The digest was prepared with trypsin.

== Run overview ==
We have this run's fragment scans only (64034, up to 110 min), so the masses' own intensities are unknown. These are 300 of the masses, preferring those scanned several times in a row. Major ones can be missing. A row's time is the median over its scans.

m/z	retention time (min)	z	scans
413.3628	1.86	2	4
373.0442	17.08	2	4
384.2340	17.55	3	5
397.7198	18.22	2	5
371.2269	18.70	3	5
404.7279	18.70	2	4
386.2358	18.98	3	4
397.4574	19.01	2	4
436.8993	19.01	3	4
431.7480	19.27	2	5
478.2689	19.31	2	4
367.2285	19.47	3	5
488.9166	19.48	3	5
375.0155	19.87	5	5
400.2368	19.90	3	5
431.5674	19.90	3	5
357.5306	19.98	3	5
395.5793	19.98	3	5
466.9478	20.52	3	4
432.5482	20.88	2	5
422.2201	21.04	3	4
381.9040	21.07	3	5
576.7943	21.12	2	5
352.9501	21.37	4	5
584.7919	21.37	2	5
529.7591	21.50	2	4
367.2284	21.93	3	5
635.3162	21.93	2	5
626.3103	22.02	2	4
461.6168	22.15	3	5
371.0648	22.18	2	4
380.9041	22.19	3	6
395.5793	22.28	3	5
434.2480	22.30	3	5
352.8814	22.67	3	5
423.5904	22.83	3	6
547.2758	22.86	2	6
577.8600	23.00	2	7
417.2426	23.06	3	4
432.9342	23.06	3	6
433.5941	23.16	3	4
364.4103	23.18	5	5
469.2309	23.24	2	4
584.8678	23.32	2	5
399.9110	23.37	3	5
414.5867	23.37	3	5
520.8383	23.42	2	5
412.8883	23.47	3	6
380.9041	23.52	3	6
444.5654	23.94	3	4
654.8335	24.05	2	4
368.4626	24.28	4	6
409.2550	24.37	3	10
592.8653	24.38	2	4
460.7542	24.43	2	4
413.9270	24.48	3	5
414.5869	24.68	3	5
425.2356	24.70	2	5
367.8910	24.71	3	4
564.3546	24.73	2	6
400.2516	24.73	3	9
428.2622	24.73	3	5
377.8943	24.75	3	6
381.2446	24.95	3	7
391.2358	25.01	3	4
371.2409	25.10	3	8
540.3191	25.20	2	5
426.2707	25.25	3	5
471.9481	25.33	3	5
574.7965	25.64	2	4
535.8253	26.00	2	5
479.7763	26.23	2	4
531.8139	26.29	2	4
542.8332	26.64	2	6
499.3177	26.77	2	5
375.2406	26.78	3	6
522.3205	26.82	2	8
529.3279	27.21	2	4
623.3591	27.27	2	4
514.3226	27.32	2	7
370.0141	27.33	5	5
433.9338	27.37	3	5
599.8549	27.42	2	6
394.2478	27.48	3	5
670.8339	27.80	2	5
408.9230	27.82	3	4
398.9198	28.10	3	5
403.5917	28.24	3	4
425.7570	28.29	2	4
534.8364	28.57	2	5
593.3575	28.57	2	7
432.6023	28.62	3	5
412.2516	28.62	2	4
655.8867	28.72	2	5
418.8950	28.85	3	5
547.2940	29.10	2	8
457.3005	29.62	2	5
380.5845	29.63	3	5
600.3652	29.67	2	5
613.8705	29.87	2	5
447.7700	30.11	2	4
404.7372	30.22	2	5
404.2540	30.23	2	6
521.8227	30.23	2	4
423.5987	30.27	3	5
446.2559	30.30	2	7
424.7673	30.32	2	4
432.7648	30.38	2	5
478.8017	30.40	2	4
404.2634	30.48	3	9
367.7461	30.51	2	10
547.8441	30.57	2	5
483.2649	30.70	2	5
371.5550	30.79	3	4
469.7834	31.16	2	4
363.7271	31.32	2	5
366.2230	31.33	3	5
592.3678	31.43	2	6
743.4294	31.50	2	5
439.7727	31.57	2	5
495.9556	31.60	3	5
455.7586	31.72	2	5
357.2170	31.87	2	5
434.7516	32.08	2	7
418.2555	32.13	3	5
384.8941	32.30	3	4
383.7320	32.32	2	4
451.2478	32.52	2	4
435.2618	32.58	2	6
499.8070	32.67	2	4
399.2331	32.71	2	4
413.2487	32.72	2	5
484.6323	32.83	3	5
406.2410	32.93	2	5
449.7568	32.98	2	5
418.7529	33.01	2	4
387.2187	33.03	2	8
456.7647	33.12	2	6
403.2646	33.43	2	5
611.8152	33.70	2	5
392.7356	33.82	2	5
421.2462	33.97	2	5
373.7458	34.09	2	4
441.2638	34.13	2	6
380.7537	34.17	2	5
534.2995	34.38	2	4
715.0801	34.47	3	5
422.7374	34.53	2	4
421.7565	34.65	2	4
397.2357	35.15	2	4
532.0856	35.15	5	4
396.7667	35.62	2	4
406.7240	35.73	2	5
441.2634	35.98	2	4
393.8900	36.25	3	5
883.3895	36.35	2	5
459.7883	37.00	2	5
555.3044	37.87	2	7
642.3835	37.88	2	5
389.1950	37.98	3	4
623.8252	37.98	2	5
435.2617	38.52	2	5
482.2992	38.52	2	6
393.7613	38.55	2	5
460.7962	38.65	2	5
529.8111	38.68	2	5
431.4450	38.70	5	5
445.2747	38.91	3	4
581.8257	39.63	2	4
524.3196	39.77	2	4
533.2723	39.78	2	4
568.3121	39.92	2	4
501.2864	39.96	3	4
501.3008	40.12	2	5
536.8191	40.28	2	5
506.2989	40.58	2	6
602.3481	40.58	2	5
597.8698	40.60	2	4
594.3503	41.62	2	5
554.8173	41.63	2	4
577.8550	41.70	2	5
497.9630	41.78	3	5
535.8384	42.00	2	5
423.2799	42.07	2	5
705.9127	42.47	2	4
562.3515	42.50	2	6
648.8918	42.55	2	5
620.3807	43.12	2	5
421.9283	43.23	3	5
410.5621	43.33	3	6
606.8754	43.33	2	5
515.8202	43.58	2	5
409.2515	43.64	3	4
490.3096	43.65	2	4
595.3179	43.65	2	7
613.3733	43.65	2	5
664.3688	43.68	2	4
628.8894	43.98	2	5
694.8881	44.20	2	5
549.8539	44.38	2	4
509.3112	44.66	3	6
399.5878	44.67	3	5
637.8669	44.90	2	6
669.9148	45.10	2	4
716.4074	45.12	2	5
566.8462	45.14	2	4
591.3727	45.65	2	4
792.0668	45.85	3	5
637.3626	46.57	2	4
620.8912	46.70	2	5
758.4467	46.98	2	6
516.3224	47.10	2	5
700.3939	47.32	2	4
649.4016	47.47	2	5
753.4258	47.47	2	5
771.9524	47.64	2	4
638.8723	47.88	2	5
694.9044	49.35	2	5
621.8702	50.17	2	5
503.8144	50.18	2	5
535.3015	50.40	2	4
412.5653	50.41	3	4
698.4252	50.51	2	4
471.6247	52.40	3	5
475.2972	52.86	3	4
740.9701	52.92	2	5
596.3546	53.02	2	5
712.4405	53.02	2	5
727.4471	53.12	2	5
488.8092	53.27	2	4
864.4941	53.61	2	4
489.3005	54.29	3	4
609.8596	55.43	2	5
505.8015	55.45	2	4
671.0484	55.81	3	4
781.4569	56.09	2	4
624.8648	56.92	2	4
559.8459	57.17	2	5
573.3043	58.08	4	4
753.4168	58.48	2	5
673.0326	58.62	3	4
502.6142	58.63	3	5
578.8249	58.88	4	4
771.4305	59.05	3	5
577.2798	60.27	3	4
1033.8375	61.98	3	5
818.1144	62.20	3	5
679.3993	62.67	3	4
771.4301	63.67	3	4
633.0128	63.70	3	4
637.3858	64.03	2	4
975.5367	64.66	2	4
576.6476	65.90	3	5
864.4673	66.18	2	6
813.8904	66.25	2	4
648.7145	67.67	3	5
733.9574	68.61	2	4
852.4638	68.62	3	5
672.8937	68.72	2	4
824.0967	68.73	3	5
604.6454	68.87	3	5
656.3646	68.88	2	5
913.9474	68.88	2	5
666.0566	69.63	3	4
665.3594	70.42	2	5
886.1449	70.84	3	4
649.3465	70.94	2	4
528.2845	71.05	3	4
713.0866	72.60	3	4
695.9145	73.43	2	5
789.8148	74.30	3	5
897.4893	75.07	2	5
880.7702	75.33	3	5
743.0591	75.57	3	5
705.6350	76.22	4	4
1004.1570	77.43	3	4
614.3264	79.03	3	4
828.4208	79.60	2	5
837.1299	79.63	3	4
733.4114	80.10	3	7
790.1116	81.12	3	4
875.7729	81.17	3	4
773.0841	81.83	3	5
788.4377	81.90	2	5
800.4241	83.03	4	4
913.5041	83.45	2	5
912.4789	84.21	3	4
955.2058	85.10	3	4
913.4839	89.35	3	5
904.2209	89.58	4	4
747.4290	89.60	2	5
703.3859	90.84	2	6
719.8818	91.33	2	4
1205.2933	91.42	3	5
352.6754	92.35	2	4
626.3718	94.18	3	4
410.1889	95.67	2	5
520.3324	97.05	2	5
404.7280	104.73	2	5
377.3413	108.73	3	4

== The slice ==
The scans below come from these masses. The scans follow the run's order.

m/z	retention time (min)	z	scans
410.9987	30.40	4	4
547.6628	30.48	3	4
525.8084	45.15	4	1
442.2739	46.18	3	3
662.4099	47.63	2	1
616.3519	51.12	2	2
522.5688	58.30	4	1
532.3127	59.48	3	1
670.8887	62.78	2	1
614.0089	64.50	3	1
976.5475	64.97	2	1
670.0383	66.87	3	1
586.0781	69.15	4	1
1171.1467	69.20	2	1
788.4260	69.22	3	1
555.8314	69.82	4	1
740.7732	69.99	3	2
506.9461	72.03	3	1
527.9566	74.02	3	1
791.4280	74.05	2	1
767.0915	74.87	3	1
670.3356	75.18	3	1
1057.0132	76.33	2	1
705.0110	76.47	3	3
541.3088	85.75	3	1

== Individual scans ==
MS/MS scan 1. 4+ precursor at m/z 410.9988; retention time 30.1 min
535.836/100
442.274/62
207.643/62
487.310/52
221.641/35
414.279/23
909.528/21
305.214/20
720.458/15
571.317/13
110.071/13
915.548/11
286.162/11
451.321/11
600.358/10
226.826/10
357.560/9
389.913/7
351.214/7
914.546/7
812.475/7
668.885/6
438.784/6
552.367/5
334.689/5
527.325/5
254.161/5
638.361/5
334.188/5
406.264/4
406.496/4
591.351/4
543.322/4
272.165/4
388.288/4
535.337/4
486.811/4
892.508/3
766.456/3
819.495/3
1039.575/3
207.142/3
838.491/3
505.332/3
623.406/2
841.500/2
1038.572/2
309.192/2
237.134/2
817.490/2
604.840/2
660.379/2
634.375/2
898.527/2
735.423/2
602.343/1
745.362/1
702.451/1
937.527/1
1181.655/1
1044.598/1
Peptide matches: {"[TMTpro]-HEPPRPATK[TMTpro]": 0.99}
Marked peaks: 535.836 = y7++, 442.274 = b1+, 487.310 = y6++, 221.641 = b1++, 414.279 = a1+, 305.214 = whole tag, 720.458 = y4+, 571.317 = b2+, 110.071 = immonium H, 286.162 = b2++, 451.321 = y1+, 600.358 = y8++, 357.560 = y7+++, 351.214 = PPR internal, 438.784 = y5++, 552.367 = y2+, 334.689 = b3++, 527.325 = y7-NH3++, 254.161 = PR internal, 406.496 = precursor-H2O++++, 591.351 = y8-H2O++, 543.322 = a2+, 535.337 = y2-NH3+, 623.406 = y3+, 702.451 = y4-H2O+

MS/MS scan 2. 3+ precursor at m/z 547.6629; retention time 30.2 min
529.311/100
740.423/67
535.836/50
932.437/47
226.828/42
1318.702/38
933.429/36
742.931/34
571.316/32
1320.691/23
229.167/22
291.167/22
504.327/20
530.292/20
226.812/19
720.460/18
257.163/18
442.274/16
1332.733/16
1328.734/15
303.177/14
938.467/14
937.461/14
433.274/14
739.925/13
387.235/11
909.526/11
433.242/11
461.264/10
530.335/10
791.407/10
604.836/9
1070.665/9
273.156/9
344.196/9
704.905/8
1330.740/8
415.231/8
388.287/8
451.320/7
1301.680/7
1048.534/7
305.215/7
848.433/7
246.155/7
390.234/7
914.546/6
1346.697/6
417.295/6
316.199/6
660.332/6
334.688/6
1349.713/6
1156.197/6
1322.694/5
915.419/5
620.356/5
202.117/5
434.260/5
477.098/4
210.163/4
Same neutral mass as scan 1, in a different charge state and at about the same time. Recurring here: scan 1's b1+, b2+, b3++, y1+, y4+ and y7++.
Peptide matches: {"[TMTpro]-HEPPRPATK[TMTpro]": 0.95}
Marked peaks: 535.836 = y7++, 571.316 = b2+, 720.460 = y4+, 442.274 = b1+, 461.264 = b5++, 1070.665 = y7+, 451.320 = y1+, 305.215 = whole tag, 334.688 = b3++

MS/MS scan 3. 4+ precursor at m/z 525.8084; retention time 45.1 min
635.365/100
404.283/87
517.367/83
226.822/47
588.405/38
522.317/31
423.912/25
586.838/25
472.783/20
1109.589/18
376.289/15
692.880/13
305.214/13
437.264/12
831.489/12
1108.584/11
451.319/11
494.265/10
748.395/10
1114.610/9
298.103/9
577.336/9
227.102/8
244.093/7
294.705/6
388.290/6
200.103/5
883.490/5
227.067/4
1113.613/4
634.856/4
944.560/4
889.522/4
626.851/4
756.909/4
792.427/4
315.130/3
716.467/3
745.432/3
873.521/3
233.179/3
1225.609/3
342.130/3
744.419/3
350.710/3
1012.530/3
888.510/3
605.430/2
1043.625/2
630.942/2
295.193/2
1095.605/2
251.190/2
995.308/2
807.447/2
Peptide matches: {"[TMTpro]-VIAQDPEVAHK[TMTpro]ER": 0.99}
Marked peaks: 635.365 = y8++, 404.283 = b1+, 517.367 = b2+, 588.405 = b3+, 522.317 = y6++, 423.912 = y8+++, 586.838 = y7++, 472.783 = y5++, 376.289 = a1+, 692.880 = y9++, 305.214 = whole tag, 437.264 = y4++, 831.489 = b5+, 748.395 = y10-NH3++, 227.102 = PE internal, 244.093 = QD internal, 200.103 = AQ internal, 944.560 = y5+, 626.851 = y8-NH3++, 756.909 = y10++, 792.427 = y11++, 315.130 = AQD internal, 716.467 = b4+, 873.521 = y4+, 342.130 = DPE internal, 1043.625 = y6+

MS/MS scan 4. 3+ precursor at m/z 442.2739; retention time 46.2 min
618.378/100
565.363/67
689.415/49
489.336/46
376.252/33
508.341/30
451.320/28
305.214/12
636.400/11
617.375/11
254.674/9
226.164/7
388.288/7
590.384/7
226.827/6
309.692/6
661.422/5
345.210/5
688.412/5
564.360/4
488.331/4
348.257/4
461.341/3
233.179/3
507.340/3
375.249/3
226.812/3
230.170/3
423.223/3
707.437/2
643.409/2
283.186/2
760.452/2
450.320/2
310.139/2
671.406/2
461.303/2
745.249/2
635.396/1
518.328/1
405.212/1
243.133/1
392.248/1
Peptide matches: {"[TMTpro]-AIEAAGGK[TMTpro]": 0.80, "[TMTpro]-ALEAAGGK[TMTpro]": 0.15}
Marked peaks (first sequence): 618.378 = b3+, 565.363 = y3+, 689.415 = b4+, 489.336 = b2+, 376.252 = b1+, 508.341 = y2+, 451.320 = y1+, 305.214 = whole tag, 636.400 = y4+, 254.674 = y2++, 226.164 = y1++, 590.384 = a3+, 661.422 = a4+, 348.257 = a1+, 461.341 = a2+, 707.437 = y5+, 283.186 = y3++, 760.452 = b5+, 671.406 = b4-H2O+, 243.133 = IE internal

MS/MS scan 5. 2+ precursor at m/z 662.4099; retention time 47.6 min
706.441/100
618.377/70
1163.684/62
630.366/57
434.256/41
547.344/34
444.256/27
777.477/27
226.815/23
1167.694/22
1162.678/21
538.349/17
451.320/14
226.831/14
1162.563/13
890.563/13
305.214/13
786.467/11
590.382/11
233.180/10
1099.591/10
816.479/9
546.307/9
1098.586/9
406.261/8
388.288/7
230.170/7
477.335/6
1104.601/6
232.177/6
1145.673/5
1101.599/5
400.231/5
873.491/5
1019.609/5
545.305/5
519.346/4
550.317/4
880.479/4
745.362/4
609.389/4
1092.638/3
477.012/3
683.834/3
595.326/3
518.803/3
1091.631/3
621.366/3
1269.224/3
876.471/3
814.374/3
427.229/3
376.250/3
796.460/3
Peptide matches: {"[TMTpro]-ELAPASK[TMTpro]": 0.99}
Marked peaks: 706.441 = y4+, 618.377 = b3+, 434.256 = b1+, 547.344 = b2+, 777.477 = y5+, 538.349 = y2+, 451.320 = y1+, 890.563 = y6+, 305.214 = whole tag, 786.467 = b5+, 590.382 = a3+, 406.261 = a1+, 873.491 = b6+, 519.346 = a2+, 609.389 = y3+

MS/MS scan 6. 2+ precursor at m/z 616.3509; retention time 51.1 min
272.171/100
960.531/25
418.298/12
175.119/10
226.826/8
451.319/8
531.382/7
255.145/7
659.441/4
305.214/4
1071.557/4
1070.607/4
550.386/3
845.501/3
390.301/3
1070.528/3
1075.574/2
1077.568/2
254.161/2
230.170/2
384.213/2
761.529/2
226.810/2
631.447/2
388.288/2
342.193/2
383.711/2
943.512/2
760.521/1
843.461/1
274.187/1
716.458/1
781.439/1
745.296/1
Peptide matches: {"[TMTpro]-LLQGEDPR": 0.95}
Marked peaks: 272.171 = y2+, 960.531 = b6+, 418.298 = b1+, 175.119 = y1+, 531.382 = b2+, 255.145 = y2-NH3+, 659.441 = b3+, 305.214 = whole tag, 845.501 = b5+, 390.301 = a1+, 254.161 = y2-H2O+, 631.447 = a3+, 943.512 = b6-NH3+, 716.458 = b4+

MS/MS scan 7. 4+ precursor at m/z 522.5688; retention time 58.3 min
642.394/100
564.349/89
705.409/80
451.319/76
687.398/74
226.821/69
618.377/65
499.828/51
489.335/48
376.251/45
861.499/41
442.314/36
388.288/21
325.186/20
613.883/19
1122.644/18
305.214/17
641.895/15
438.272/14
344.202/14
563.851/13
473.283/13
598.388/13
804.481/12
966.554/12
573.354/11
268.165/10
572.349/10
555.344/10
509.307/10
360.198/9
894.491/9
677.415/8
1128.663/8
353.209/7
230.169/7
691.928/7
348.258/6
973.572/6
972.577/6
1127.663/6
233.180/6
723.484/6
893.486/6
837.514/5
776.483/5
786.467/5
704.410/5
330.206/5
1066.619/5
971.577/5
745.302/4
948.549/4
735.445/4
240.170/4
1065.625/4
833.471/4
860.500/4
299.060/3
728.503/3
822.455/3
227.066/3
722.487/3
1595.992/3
Peptide matches: {"[TMTpro]-ALESVGVEDK[TMTpro]K[TMTpro]": 0.99}
Marked peaks: 642.394 = y6++, 564.349 = y4++, 705.409 = b4+, 451.319 = y1+, 687.398 = b4-H2O+, 618.377 = b3+, 499.828 = y3++, 489.335 = b2+, 376.251 = b1+, 861.499 = b6+, 442.314 = y2++, 613.883 = y5++, 305.214 = whole tag, 804.481 = b5+, 555.344 = y4-H2O++, 677.415 = a4+, 691.928 = y7++, 348.258 = a1+, 776.483 = a5+, 786.467 = b5-H2O+, 735.445 = y8++

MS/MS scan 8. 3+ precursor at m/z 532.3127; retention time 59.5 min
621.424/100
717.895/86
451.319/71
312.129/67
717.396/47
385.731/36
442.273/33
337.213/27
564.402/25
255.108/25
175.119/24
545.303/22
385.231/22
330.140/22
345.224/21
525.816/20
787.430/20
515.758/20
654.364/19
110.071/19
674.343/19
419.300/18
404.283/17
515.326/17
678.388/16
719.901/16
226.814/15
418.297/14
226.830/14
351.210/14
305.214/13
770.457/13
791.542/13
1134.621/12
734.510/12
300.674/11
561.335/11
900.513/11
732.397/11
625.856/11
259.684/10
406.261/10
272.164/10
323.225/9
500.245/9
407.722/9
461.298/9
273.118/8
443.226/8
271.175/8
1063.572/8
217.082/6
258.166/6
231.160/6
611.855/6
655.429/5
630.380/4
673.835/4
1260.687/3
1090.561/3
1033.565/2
Peptide matches: {"[TMTpro]-RAYILEAEGIR": 0.99}
Marked peaks: 175.119 = y1+, 545.303 = y5+, 345.224 = y3+, 525.816 = b6++, 787.430 = y7+, 654.364 = b9++, 674.343 = y6+, 515.326 = b2-NH3+, 678.388 = b3-NH3+, 305.214 = whole tag, 1134.621 = y10+, 561.335 = b7++, 900.513 = y8+, 625.856 = b8++, 461.298 = b5++, 271.175 = y2-NH3+, 1063.572 = y9+, 258.166 = b2-NH3++, 231.160 = b1++

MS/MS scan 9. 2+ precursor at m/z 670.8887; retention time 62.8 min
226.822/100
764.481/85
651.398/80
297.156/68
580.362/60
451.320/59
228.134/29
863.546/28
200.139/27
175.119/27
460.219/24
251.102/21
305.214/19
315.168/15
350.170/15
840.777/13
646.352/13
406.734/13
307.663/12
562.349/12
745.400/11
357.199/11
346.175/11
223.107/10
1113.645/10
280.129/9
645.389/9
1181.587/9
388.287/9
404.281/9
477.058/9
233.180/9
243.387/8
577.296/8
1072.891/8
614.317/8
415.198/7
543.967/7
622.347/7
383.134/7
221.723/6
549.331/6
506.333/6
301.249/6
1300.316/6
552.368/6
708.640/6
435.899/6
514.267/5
Peptide matches: {"NLSYVLAEK[TMTpro]": 0.99}
Marked peaks: 764.481 = y4+, 651.398 = y3+, 297.156 = b3-H2O+, 580.362 = y2+, 451.320 = y1+, 228.134 = b2+, 863.546 = y5+, 200.139 = a2+, 460.219 = b4-H2O+, 251.102 = SY internal, 305.214 = whole tag, 315.168 = b3+, 350.170 = SYV internal, 562.349 = y2-H2O+, 223.107 = SY-CO internal, 1113.645 = y7+, 577.296 = b5+

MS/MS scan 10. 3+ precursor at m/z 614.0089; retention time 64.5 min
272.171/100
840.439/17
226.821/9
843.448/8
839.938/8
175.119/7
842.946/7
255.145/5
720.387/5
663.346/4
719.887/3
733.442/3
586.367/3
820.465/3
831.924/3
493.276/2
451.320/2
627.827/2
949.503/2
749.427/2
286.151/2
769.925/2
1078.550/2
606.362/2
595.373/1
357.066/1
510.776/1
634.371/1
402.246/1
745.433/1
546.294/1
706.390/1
Peptide matches: {"[TMTpro]-GMIREEAYALVQR": 0.99}
Marked peaks: 175.119 = y1+, 720.387 = b10++ 13C, 663.346 = b9++, 719.887 = b10++, 586.367 = y5+, 820.465 = y7+, 493.276 = b2+, 627.827 = b8++, 949.503 = y8+, 749.427 = y6+, 286.151 = y2-NH3+, 1078.550 = y9+, 606.362 = b3+, 510.776 = b6++, 402.246 = y3+, 745.433 = b4-NH3+, 546.294 = b7++

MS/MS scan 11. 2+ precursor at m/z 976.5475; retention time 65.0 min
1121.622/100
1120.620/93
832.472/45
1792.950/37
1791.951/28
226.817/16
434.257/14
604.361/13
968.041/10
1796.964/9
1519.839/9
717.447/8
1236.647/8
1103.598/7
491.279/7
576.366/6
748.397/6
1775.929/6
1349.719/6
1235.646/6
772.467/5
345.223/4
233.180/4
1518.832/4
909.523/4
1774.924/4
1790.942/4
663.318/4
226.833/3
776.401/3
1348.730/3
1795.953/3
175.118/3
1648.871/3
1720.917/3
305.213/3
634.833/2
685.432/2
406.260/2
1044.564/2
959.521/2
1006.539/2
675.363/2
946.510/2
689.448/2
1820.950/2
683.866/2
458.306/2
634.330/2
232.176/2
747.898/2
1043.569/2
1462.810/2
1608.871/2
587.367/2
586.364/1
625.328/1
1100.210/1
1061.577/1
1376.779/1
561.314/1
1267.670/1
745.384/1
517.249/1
Peptide matches: {"[TMTpro]-EGLIDPNHSVQIGIR": 0.99}
Marked peaks: 1121.622 = y10+ 13C, 1120.620 = y10+, 832.472 = b5+, 434.257 = b1+, 604.361 = b3+, 968.041 = precursor-NH3++, 717.447 = b4+, 1236.647 = y11+ 13C, 1103.598 = y10-NH3+, 491.279 = b2+, 576.366 = a3+, 1235.646 = y11+, 772.467 = y7+, 345.223 = y3+, 1518.832 = y14+, 909.523 = y8+, 663.318 = PNHSVQ internal, 1348.730 = y12+, 175.118 = y1+, 305.213 = whole tag, 634.833 = b9++ 13C, 685.432 = y6+, 406.260 = a1+, 1044.564 = b7+ 13C, 1006.539 = y9-NH3+, 689.448 = a4+, 683.866 = b10++, 458.306 = y4+, 634.330 = b9++, 747.898 = b11++, 1043.569 = b7+, 586.364 = y5+, 625.328 = b9-H2O++, 1267.670 = b9+

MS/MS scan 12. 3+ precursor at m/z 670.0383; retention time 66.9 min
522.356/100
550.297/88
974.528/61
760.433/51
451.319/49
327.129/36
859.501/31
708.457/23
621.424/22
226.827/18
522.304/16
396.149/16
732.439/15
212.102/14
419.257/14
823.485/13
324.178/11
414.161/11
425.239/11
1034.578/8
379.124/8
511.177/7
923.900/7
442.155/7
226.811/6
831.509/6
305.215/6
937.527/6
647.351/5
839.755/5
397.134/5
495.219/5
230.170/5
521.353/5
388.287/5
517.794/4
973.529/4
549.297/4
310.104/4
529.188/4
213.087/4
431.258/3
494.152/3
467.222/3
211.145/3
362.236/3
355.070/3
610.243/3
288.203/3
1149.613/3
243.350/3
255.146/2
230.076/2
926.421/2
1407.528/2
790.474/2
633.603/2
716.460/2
Peptide matches: {"[TMTpro]-GGMPLVDPNDSVAK[TMTpro]": 0.99}
Marked peaks: 522.356 = y2+, 550.297 = b3+, 974.528 = b7+, 760.433 = b5+, 451.319 = y1+, 327.129 = DPN internal, 859.501 = b6+, 708.457 = y4+, 621.424 = y3+, 522.304 = a3+, 732.439 = a5+, 212.102 = PN internal, 419.257 = b2+, 823.485 = y5+, 414.161 = PNDS internal, 425.239 = PLVD internal, 1034.578 = y7+, 442.155 = DPND internal, 831.509 = a6+, 305.215 = whole tag, 937.527 = y6+, 647.351 = b4+, 517.794 = y7++, 213.087 = DP internal, 211.145 = PL internal, 362.236 = b1+, 1149.613 = y8+, 230.076 = ND internal

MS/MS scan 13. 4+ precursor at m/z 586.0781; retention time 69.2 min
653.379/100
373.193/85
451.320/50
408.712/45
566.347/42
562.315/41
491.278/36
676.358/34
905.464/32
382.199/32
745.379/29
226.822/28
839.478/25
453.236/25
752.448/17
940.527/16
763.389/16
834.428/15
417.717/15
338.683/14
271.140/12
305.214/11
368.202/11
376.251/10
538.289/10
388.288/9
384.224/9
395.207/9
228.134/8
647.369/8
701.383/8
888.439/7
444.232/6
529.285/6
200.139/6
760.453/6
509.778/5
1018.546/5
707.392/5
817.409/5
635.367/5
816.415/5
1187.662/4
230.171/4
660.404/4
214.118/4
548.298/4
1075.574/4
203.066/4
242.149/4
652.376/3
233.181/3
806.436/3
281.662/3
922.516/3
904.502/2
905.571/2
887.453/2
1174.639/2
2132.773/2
Peptide matches: {"[TMTpro]-ADANSAALGVNLTSVSDK[TMTpro]": 0.99}
Marked peaks: 653.379 = y3+, 451.320 = y1+, 566.347 = y2+, 562.315 = b3+, 491.278 = b2+, 676.358 = b4+, 905.464 = b7+, 745.379 = b5-H2O+, 839.478 = y5+, 752.448 = y4+, 940.527 = y6+, 763.389 = b5+, 834.428 = b6+, 271.140 = GVN internal, 305.214 = whole tag, 376.251 = b1+, 384.224 = LGVN internal, 228.134 = NL internal, 888.439 = b7-NH3+, 200.139 = NL-CO internal, 1018.546 = b8+, 635.367 = y3-H2O+, 816.415 = b6-H2O+, 214.118 = VN internal, 1075.574 = b9+, 203.066 = SD internal, 242.149 = ALG internal, 806.436 = a6+, 922.516 = y6-H2O+, 887.453 = b7-H2O+, 1174.639 = b10+

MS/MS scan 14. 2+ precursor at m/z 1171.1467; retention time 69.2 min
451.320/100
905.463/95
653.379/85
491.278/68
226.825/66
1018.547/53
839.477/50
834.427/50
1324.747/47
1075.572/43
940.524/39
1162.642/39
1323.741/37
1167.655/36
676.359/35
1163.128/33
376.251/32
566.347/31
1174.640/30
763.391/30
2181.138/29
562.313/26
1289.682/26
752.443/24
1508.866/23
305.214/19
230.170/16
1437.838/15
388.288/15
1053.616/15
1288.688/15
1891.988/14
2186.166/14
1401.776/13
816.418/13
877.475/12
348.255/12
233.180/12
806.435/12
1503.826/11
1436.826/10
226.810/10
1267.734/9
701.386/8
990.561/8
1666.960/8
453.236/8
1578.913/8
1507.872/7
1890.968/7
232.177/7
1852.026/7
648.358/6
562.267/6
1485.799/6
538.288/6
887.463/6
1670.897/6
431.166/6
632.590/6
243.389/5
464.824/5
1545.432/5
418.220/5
The same neutral mass as scan 13, in a different charge state and at about the same time. The peaks in common include scan 13's b9+, b10+, y1+, y2+, y3+, y4+, y5+ and y6+.
Peptide matches: {"[TMTpro]-ADANSAALGVNLTSVSDK[TMTpro]": 0.99}
Marked peaks: 451.320 = y1+, 905.463 = b7+, 653.379 = y3+, 491.278 = b2+, 1018.547 = b8+, 839.477 = y5+, 834.427 = b6+, 1324.747 = y10+ 13C, 1075.572 = b9+, 940.524 = y6+, 1162.642 = precursor-NH3++, 1323.741 = y10+, 1167.655 = y8+, 676.359 = b4+, 376.251 = b1+, 566.347 = y2+, 1174.640 = b10+, 763.391 = b5+, 562.313 = b3+, 752.443 = y4+, 305.214 = whole tag, 1437.838 = y11+ 13C, 1053.616 = y7+, 1288.688 = b11+, 1401.776 = b12+, 816.418 = b6-H2O+, 877.475 = a7+, 348.255 = a1+, 806.435 = a6+, 1436.826 = y11+, 1578.913 = y13+, 1507.872 = y12+, 1890.968 = b17+, 1485.799 = b13-NH3+, 887.463 = b7-H2O+, 1670.897 = b15-H2O+

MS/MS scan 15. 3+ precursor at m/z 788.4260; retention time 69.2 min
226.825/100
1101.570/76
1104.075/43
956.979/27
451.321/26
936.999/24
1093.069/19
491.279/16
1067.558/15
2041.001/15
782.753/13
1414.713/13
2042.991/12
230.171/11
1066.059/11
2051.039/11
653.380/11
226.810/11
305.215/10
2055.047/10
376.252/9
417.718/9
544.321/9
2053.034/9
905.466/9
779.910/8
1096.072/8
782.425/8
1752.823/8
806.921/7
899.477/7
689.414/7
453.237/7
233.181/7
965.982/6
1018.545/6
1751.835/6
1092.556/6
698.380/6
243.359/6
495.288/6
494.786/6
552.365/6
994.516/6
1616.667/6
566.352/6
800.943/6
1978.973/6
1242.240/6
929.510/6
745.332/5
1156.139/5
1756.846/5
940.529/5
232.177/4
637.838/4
Peptide matches: none found

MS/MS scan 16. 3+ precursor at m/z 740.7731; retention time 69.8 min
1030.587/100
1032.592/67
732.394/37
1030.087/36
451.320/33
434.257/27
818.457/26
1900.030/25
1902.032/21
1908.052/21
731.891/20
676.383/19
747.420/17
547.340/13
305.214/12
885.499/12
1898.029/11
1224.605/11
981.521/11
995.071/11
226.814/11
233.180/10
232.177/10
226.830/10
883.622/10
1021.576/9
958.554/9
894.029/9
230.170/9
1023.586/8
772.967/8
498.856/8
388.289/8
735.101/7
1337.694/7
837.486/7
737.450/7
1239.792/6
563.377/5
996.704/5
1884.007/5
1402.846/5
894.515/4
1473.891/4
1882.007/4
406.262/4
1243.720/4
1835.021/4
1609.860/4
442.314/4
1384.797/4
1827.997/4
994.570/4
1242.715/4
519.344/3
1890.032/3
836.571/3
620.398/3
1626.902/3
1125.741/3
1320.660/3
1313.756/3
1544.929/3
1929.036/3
Peptide matches: {"[TMTpro]-EIEAAYNELK[TMTpro]K[TMTpro]": 0.99}
Marked peaks: 451.320 = y1+, 434.257 = b1+, 818.457 = b5+, 676.383 = b3+, 747.420 = b4+, 547.340 = b2+, 305.214 = whole tag, 885.499 = b10++, 1224.605 = b8+, 981.521 = b6+, 883.622 = y2+, 894.029 = y10++, 772.967 = y8++, 498.856 = y3++, 735.101 = precursor-NH3+++, 1337.694 = b9+, 837.486 = y9++, 737.450 = y7++, 1239.792 = y5+, 563.377 = y4++, 996.704 = y3+, 1402.846 = y6+, 1473.891 = y7+, 406.262 = a1+, 442.314 = y2++, 519.344 = a2+, 620.398 = y5++, 1125.741 = y4+, 1320.660 = b9-NH3+, 1544.929 = y8+

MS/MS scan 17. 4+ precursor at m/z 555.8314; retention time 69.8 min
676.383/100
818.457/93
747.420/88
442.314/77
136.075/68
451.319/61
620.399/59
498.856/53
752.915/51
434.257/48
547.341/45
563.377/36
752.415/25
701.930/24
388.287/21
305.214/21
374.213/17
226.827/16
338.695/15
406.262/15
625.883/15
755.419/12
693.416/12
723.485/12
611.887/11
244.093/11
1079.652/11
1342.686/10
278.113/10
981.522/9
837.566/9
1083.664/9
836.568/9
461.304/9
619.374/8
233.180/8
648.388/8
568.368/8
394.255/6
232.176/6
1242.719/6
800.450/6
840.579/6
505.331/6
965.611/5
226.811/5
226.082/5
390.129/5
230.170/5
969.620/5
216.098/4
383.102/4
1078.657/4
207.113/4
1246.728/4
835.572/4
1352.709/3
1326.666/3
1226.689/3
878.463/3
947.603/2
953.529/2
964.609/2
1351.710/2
Same neutral mass as scan 16, at another charge and at about the same time. Recurring here: that scan's b4+, b5+, b6+, y1+, y2++, y3++, y4++ and y5++.
Peptide matches: {"[TMTpro]-EIEAAYNELK[TMTpro]K[TMTpro]": 0.99}
Marked peaks: 676.383 = b3+, 818.457 = b5+, 747.420 = b4+, 442.314 = y2++, 136.075 = immonium Y, 451.319 = y1+, 620.399 = y5++, 498.856 = y3++, 434.257 = b1+, 547.341 = b2+, 563.377 = y4++, 701.930 = y6++, 305.214 = whole tag, 406.262 = a1+, 693.416 = y6-NH3++, 611.887 = y5-NH3++, 244.093 = NE internal, 278.113 = YN internal, 981.522 = b6+, 648.388 = a3+, 800.450 = b5-H2O+, 226.082 = NE-H2O internal, 216.098 = NE-CO internal, 953.529 = a6+

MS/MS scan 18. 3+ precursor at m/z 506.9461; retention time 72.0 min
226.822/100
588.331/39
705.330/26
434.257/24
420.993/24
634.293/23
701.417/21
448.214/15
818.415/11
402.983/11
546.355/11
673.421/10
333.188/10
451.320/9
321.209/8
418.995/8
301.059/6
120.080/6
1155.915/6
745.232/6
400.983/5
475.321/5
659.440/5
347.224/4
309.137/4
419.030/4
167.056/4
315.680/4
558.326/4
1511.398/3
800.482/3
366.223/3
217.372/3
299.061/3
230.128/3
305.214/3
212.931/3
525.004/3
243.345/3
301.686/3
Peptide matches: {"[TMTpro]-EPGILAWDASR": 0.99}
Marked peaks: 588.331 = b3+, 705.330 = y6+, 434.257 = b1+, 634.293 = y5+, 701.417 = b4+, 448.214 = y4+, 818.415 = y7+, 673.421 = a4+, 333.188 = y3+, 309.137 = y5-NH3++, 305.214 = whole tag

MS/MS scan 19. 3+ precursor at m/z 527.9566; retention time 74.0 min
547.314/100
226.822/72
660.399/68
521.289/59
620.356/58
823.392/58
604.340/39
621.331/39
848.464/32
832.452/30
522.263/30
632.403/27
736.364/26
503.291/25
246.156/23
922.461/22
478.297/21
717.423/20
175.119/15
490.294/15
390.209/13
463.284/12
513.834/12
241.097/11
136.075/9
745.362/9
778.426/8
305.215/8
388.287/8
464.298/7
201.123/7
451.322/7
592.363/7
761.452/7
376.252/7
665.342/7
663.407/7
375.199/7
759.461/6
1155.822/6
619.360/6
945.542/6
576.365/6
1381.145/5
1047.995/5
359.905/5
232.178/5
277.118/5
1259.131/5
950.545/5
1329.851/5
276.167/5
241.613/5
Peptide matches: {"[TMTpro]-ANGLVSDVFEAR": 0.99}
Marked peaks: 547.314 = b3+, 660.399 = b4+, 823.392 = y7+, 621.331 = y5+, 522.263 = y4+, 632.403 = a4+, 736.364 = y6+, 246.156 = y2+, 922.461 = y8+, 175.119 = y1+, 490.294 = b2+, 305.215 = whole tag, 376.252 = b1+, 375.199 = y3+, 759.461 = b5+, 277.118 = FE internal

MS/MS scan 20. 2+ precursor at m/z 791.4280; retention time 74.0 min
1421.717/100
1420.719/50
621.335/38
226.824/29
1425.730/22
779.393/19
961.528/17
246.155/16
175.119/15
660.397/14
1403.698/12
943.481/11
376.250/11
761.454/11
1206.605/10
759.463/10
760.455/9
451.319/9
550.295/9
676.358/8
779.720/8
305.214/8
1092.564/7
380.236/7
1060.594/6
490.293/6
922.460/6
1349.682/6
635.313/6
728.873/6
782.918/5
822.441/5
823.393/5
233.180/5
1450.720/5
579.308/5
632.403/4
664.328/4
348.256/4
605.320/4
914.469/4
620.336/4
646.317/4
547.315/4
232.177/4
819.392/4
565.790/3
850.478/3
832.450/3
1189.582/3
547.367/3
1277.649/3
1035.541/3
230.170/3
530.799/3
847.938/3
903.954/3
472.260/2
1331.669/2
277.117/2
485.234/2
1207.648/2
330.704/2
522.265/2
Same neutral mass as scan 19, in a different charge state and at about the same time. The peaks in common include that scan's b4+, b5+, y1+, y2+, y4+, y5+, y7+ and y8+.
Peptide matches: {"[TMTpro]-ANGLVSDVFEAR": 0.99}
Marked peaks: 621.335 = y5+, 961.528 = b7+, 246.155 = y2+, 175.119 = y1+, 660.397 = b4+, 376.250 = b1+, 1206.605 = y11+, 759.463 = b5+, 305.214 = whole tag, 1092.564 = y10+, 1060.594 = b8+, 490.293 = b2+, 922.460 = y8+, 782.918 = precursor-NH3++, 823.393 = y7+, 632.403 = a4+, 348.256 = a1+, 547.315 = b3+, 1189.582 = y11-NH3+, 1035.541 = y9+, 1207.648 = b9+, 522.265 = y4+

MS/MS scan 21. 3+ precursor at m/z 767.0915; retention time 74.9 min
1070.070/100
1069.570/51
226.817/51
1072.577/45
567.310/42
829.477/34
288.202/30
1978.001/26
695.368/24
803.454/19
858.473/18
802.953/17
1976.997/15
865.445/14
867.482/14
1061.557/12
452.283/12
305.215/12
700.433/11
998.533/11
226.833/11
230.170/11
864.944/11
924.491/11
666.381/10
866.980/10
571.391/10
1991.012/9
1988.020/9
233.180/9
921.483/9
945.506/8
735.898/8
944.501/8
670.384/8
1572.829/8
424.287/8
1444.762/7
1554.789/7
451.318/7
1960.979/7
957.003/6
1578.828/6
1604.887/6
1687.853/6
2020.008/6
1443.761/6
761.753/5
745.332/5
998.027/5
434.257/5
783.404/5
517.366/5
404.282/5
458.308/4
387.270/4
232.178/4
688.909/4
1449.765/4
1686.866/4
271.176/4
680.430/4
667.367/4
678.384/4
Peptide matches: {"[TMTpro]-FDQPMK[TMTpro]DEELAVLR": 0.99}
Marked peaks: 567.310 = b2+, 829.477 = y7+, 288.202 = y2+, 695.368 = b3+, 803.454 = y11++ 13C, 858.473 = y12-NH3++, 802.953 = y11++, 865.445 = b9++ 13C, 867.482 = y12++ 13C, 452.283 = b1+, 305.215 = whole tag, 700.433 = y6+, 998.533 = b12-NH3++ 13C, 864.944 = b9++, 924.491 = y13++, 866.980 = y12++, 571.391 = y5+, 921.483 = b10++, 945.506 = y8+ 13C, 735.898 = b7++, 944.501 = y8+, 424.287 = a1+, 957.003 = b11++, 1604.887 = y11+, 998.027 = b12-NH3++, 458.308 = y4+, 387.270 = y3+, 688.909 = y9++, 271.176 = y2-NH3+, 667.367 = a3+, 678.384 = b6++

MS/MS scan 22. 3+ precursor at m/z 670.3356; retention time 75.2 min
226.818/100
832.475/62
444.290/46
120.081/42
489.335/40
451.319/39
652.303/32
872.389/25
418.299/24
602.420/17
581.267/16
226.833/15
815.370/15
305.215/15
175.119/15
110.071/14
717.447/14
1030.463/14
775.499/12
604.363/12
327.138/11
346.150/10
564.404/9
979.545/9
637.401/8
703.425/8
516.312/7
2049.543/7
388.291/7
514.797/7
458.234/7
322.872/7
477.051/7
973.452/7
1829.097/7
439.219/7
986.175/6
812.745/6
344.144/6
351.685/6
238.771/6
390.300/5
Peptide matches: {"[TMTpro]-IAIDDFGTGYANYER": 0.99}
Marked peaks: 832.475 = b5+, 120.081 = immonium F, 489.335 = b2+, 652.303 = y5+, 872.389 = y7+, 418.299 = b1+, 602.420 = b3+, 581.267 = y4+, 815.370 = y6+, 305.215 = whole tag, 175.119 = y1+, 717.447 = b4+, 1030.463 = y9+, 979.545 = b6+, 973.452 = y8+, 344.144 = IDD internal, 390.300 = a1+

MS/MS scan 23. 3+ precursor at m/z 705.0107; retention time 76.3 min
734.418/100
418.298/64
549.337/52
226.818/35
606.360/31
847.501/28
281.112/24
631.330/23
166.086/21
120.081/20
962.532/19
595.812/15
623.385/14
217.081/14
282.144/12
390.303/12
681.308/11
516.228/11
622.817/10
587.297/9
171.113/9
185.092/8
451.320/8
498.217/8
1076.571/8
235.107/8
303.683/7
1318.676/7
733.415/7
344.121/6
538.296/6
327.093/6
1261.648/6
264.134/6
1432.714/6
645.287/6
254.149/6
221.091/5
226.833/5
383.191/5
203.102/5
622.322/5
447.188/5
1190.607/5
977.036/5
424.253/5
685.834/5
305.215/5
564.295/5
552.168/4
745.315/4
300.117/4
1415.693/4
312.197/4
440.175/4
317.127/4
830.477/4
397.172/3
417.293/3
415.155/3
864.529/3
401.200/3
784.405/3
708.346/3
Peptide matches: {"[TMTpro]-IMGQIDNNAGNPTTTDF": 0.99}
Marked peaks: 734.418 = b4+, 418.298 = b1+, 549.337 = b2+, 606.360 = b3+, 847.501 = b5+, 281.112 = y2+, 166.086 = y1+, 120.081 = immonium F, 962.532 = b6+, 217.081 = TD internal, 390.303 = a1+, 681.308 = y6+, 516.228 = PTTTD internal, 185.092 = TT-H2O internal, 1076.571 = b7+, 1318.676 = b10+, 344.121 = DNN internal, 1261.648 = b9+, 1432.714 = b11+, 203.102 = TT internal, 1190.607 = b8+, 305.215 = whole tag, 1415.693 = b11-NH3+, 317.127 = MGQ internal, 830.477 = b5-NH3+, 415.155 = DNNA internal, 401.200 = PTTT internal

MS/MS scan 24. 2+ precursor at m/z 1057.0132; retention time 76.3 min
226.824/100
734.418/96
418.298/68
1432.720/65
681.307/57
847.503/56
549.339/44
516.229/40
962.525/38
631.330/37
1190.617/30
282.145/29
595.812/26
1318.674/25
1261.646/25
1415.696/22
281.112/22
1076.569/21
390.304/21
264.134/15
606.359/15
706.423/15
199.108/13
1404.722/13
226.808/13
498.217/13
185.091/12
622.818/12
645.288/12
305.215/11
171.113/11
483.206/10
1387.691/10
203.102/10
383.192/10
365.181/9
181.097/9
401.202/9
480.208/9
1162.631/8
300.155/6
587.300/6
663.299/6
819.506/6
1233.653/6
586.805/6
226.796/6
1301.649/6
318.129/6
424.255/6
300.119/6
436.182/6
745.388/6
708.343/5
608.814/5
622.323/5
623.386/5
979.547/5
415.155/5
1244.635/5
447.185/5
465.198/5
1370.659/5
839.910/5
Same neutral mass as scan 23, at another charge and at about the same time. The peaks in common include scan 23's b6+, b7+, b8+, b9+, b10+, b11+, y2+ and y6+.
Peptide matches: {"[TMTpro]-IMGQIDNNAGNPTTTDF": 0.99}
Marked peaks: 734.418 = b4+, 418.298 = b1+, 1432.720 = b11+, 681.307 = y6+, 847.503 = b5+, 549.339 = b2+, 516.229 = PTTTD internal, 962.525 = b6+, 1190.617 = b8+, 282.145 = PTT-H2O internal, 1318.674 = b10+, 1261.646 = b9+, 1415.696 = b11-NH3+, 281.112 = y2+, 1076.569 = b7+, 390.304 = a1+, 606.359 = b3+, 706.423 = a4+, 199.108 = PT internal, 1404.722 = a11+, 185.091 = TT-H2O internal, 305.215 = whole tag, 171.113 = PT-CO internal, 483.206 = y4+, 203.102 = TT internal, 181.097 = PT-H2O internal, 401.202 = PTTT internal, 300.155 = PTT internal, 663.299 = y6-H2O+, 819.506 = a5+, 1233.653 = a9+, 1301.649 = b10-NH3+, 318.129 = TTD internal, 300.119 = TTD-H2O internal, 415.155 = DNNA internal, 1244.635 = b9-NH3+, 465.198 = y4-H2O+

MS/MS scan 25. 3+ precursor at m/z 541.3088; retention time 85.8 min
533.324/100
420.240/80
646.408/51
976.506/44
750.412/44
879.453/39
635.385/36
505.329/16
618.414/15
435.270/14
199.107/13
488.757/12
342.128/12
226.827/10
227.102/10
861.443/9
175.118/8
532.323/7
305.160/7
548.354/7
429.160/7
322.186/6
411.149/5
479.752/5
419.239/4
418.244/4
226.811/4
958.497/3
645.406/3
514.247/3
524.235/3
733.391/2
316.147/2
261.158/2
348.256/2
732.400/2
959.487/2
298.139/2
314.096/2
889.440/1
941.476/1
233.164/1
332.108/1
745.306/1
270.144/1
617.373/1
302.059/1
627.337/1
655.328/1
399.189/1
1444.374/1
Peptide matches: {"[TMTpro]-DLLPEDSILFR": 0.50, "[TMTpro]-DLLPEDSLLFR": 0.50}
Marked peaks (first sequence): 533.324 = b2+, 420.240 = b1+, 646.408 = b3+, 976.506 = y8+, 750.412 = y6+, 879.453 = y7+, 635.385 = y5+, 505.329 = a2+, 618.414 = a3+, 435.270 = y3+, 199.107 = PE-CO internal, 488.757 = y8++, 342.128 = PED internal, 227.102 = PE internal, 861.443 = y7-H2O+, 175.118 = y1+, 305.160 = y2-NH3+, 548.354 = y4+, 429.160 = PEDS internal, 322.186 = y2+, 479.752 = y8-H2O++, 418.244 = y3-NH3+, 958.497 = y8-H2O+, 733.391 = y6-NH3+, 316.147 = DSI internal, 261.158 = LF internal, 732.400 = y6-H2O+, 959.487 = y8-NH3+, 298.139 = DSI-H2O internal, 314.096 = EDS-H2O internal, 233.164 = LF-CO internal, 332.108 = EDS internal, 617.373 = y5-H2O+, 655.328 = PEDSIL internal

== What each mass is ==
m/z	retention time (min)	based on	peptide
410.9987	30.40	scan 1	[TMTpro]-HEPPRPATK[TMTpro]
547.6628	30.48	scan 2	[TMTpro]-HEPPRPATK[TMTpro]
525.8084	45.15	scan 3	[TMTpro]-VIAQDPEVAHK[TMTpro]ER
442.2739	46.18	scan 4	[TMTpro]-AIEAAGGK[TMTpro] (I or L uncertain)
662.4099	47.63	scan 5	[TMTpro]-ELAPASK[TMTpro]
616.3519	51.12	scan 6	[TMTpro]-LLQGEDPR
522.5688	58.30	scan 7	[TMTpro]-ALESVGVEDK[TMTpro]K[TMTpro]
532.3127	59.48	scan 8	[TMTpro]-RAYILEAEGIR
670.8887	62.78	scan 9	NLSYVLAEK[TMTpro]
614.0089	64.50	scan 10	[TMTpro]-GMIREEAYALVQR
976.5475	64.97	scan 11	[TMTpro]-EGLIDPNHSVQIGIR
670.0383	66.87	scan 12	[TMTpro]-GGMPLVDPNDSVAK[TMTpro]
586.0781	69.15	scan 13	[TMTpro]-ADANSAALGVNLTSVSDK[TMTpro]
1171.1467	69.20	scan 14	[TMTpro]-ADANSAALGVNLTSVSDK[TMTpro]
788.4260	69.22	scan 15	unknown
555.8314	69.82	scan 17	[TMTpro]-EIEAAYNELK[TMTpro]K[TMTpro]
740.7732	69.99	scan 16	[TMTpro]-EIEAAYNELK[TMTpro]K[TMTpro]
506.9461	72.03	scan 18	[TMTpro]-EPGILAWDASR
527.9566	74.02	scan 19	[TMTpro]-ANGLVSDVFEAR
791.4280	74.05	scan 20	[TMTpro]-ANGLVSDVFEAR
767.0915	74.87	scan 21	[TMTpro]-FDQPMK[TMTpro]DEELAVLR
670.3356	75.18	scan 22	[TMTpro]-IAIDDFGTGYANYER
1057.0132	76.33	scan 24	[TMTpro]-IMGQIDNNAGNPTTTDF
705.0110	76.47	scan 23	[TMTpro]-IMGQIDNNAGNPTTTDF
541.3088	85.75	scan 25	[TMTpro]-DLLPEDSILFR (I or L uncertain)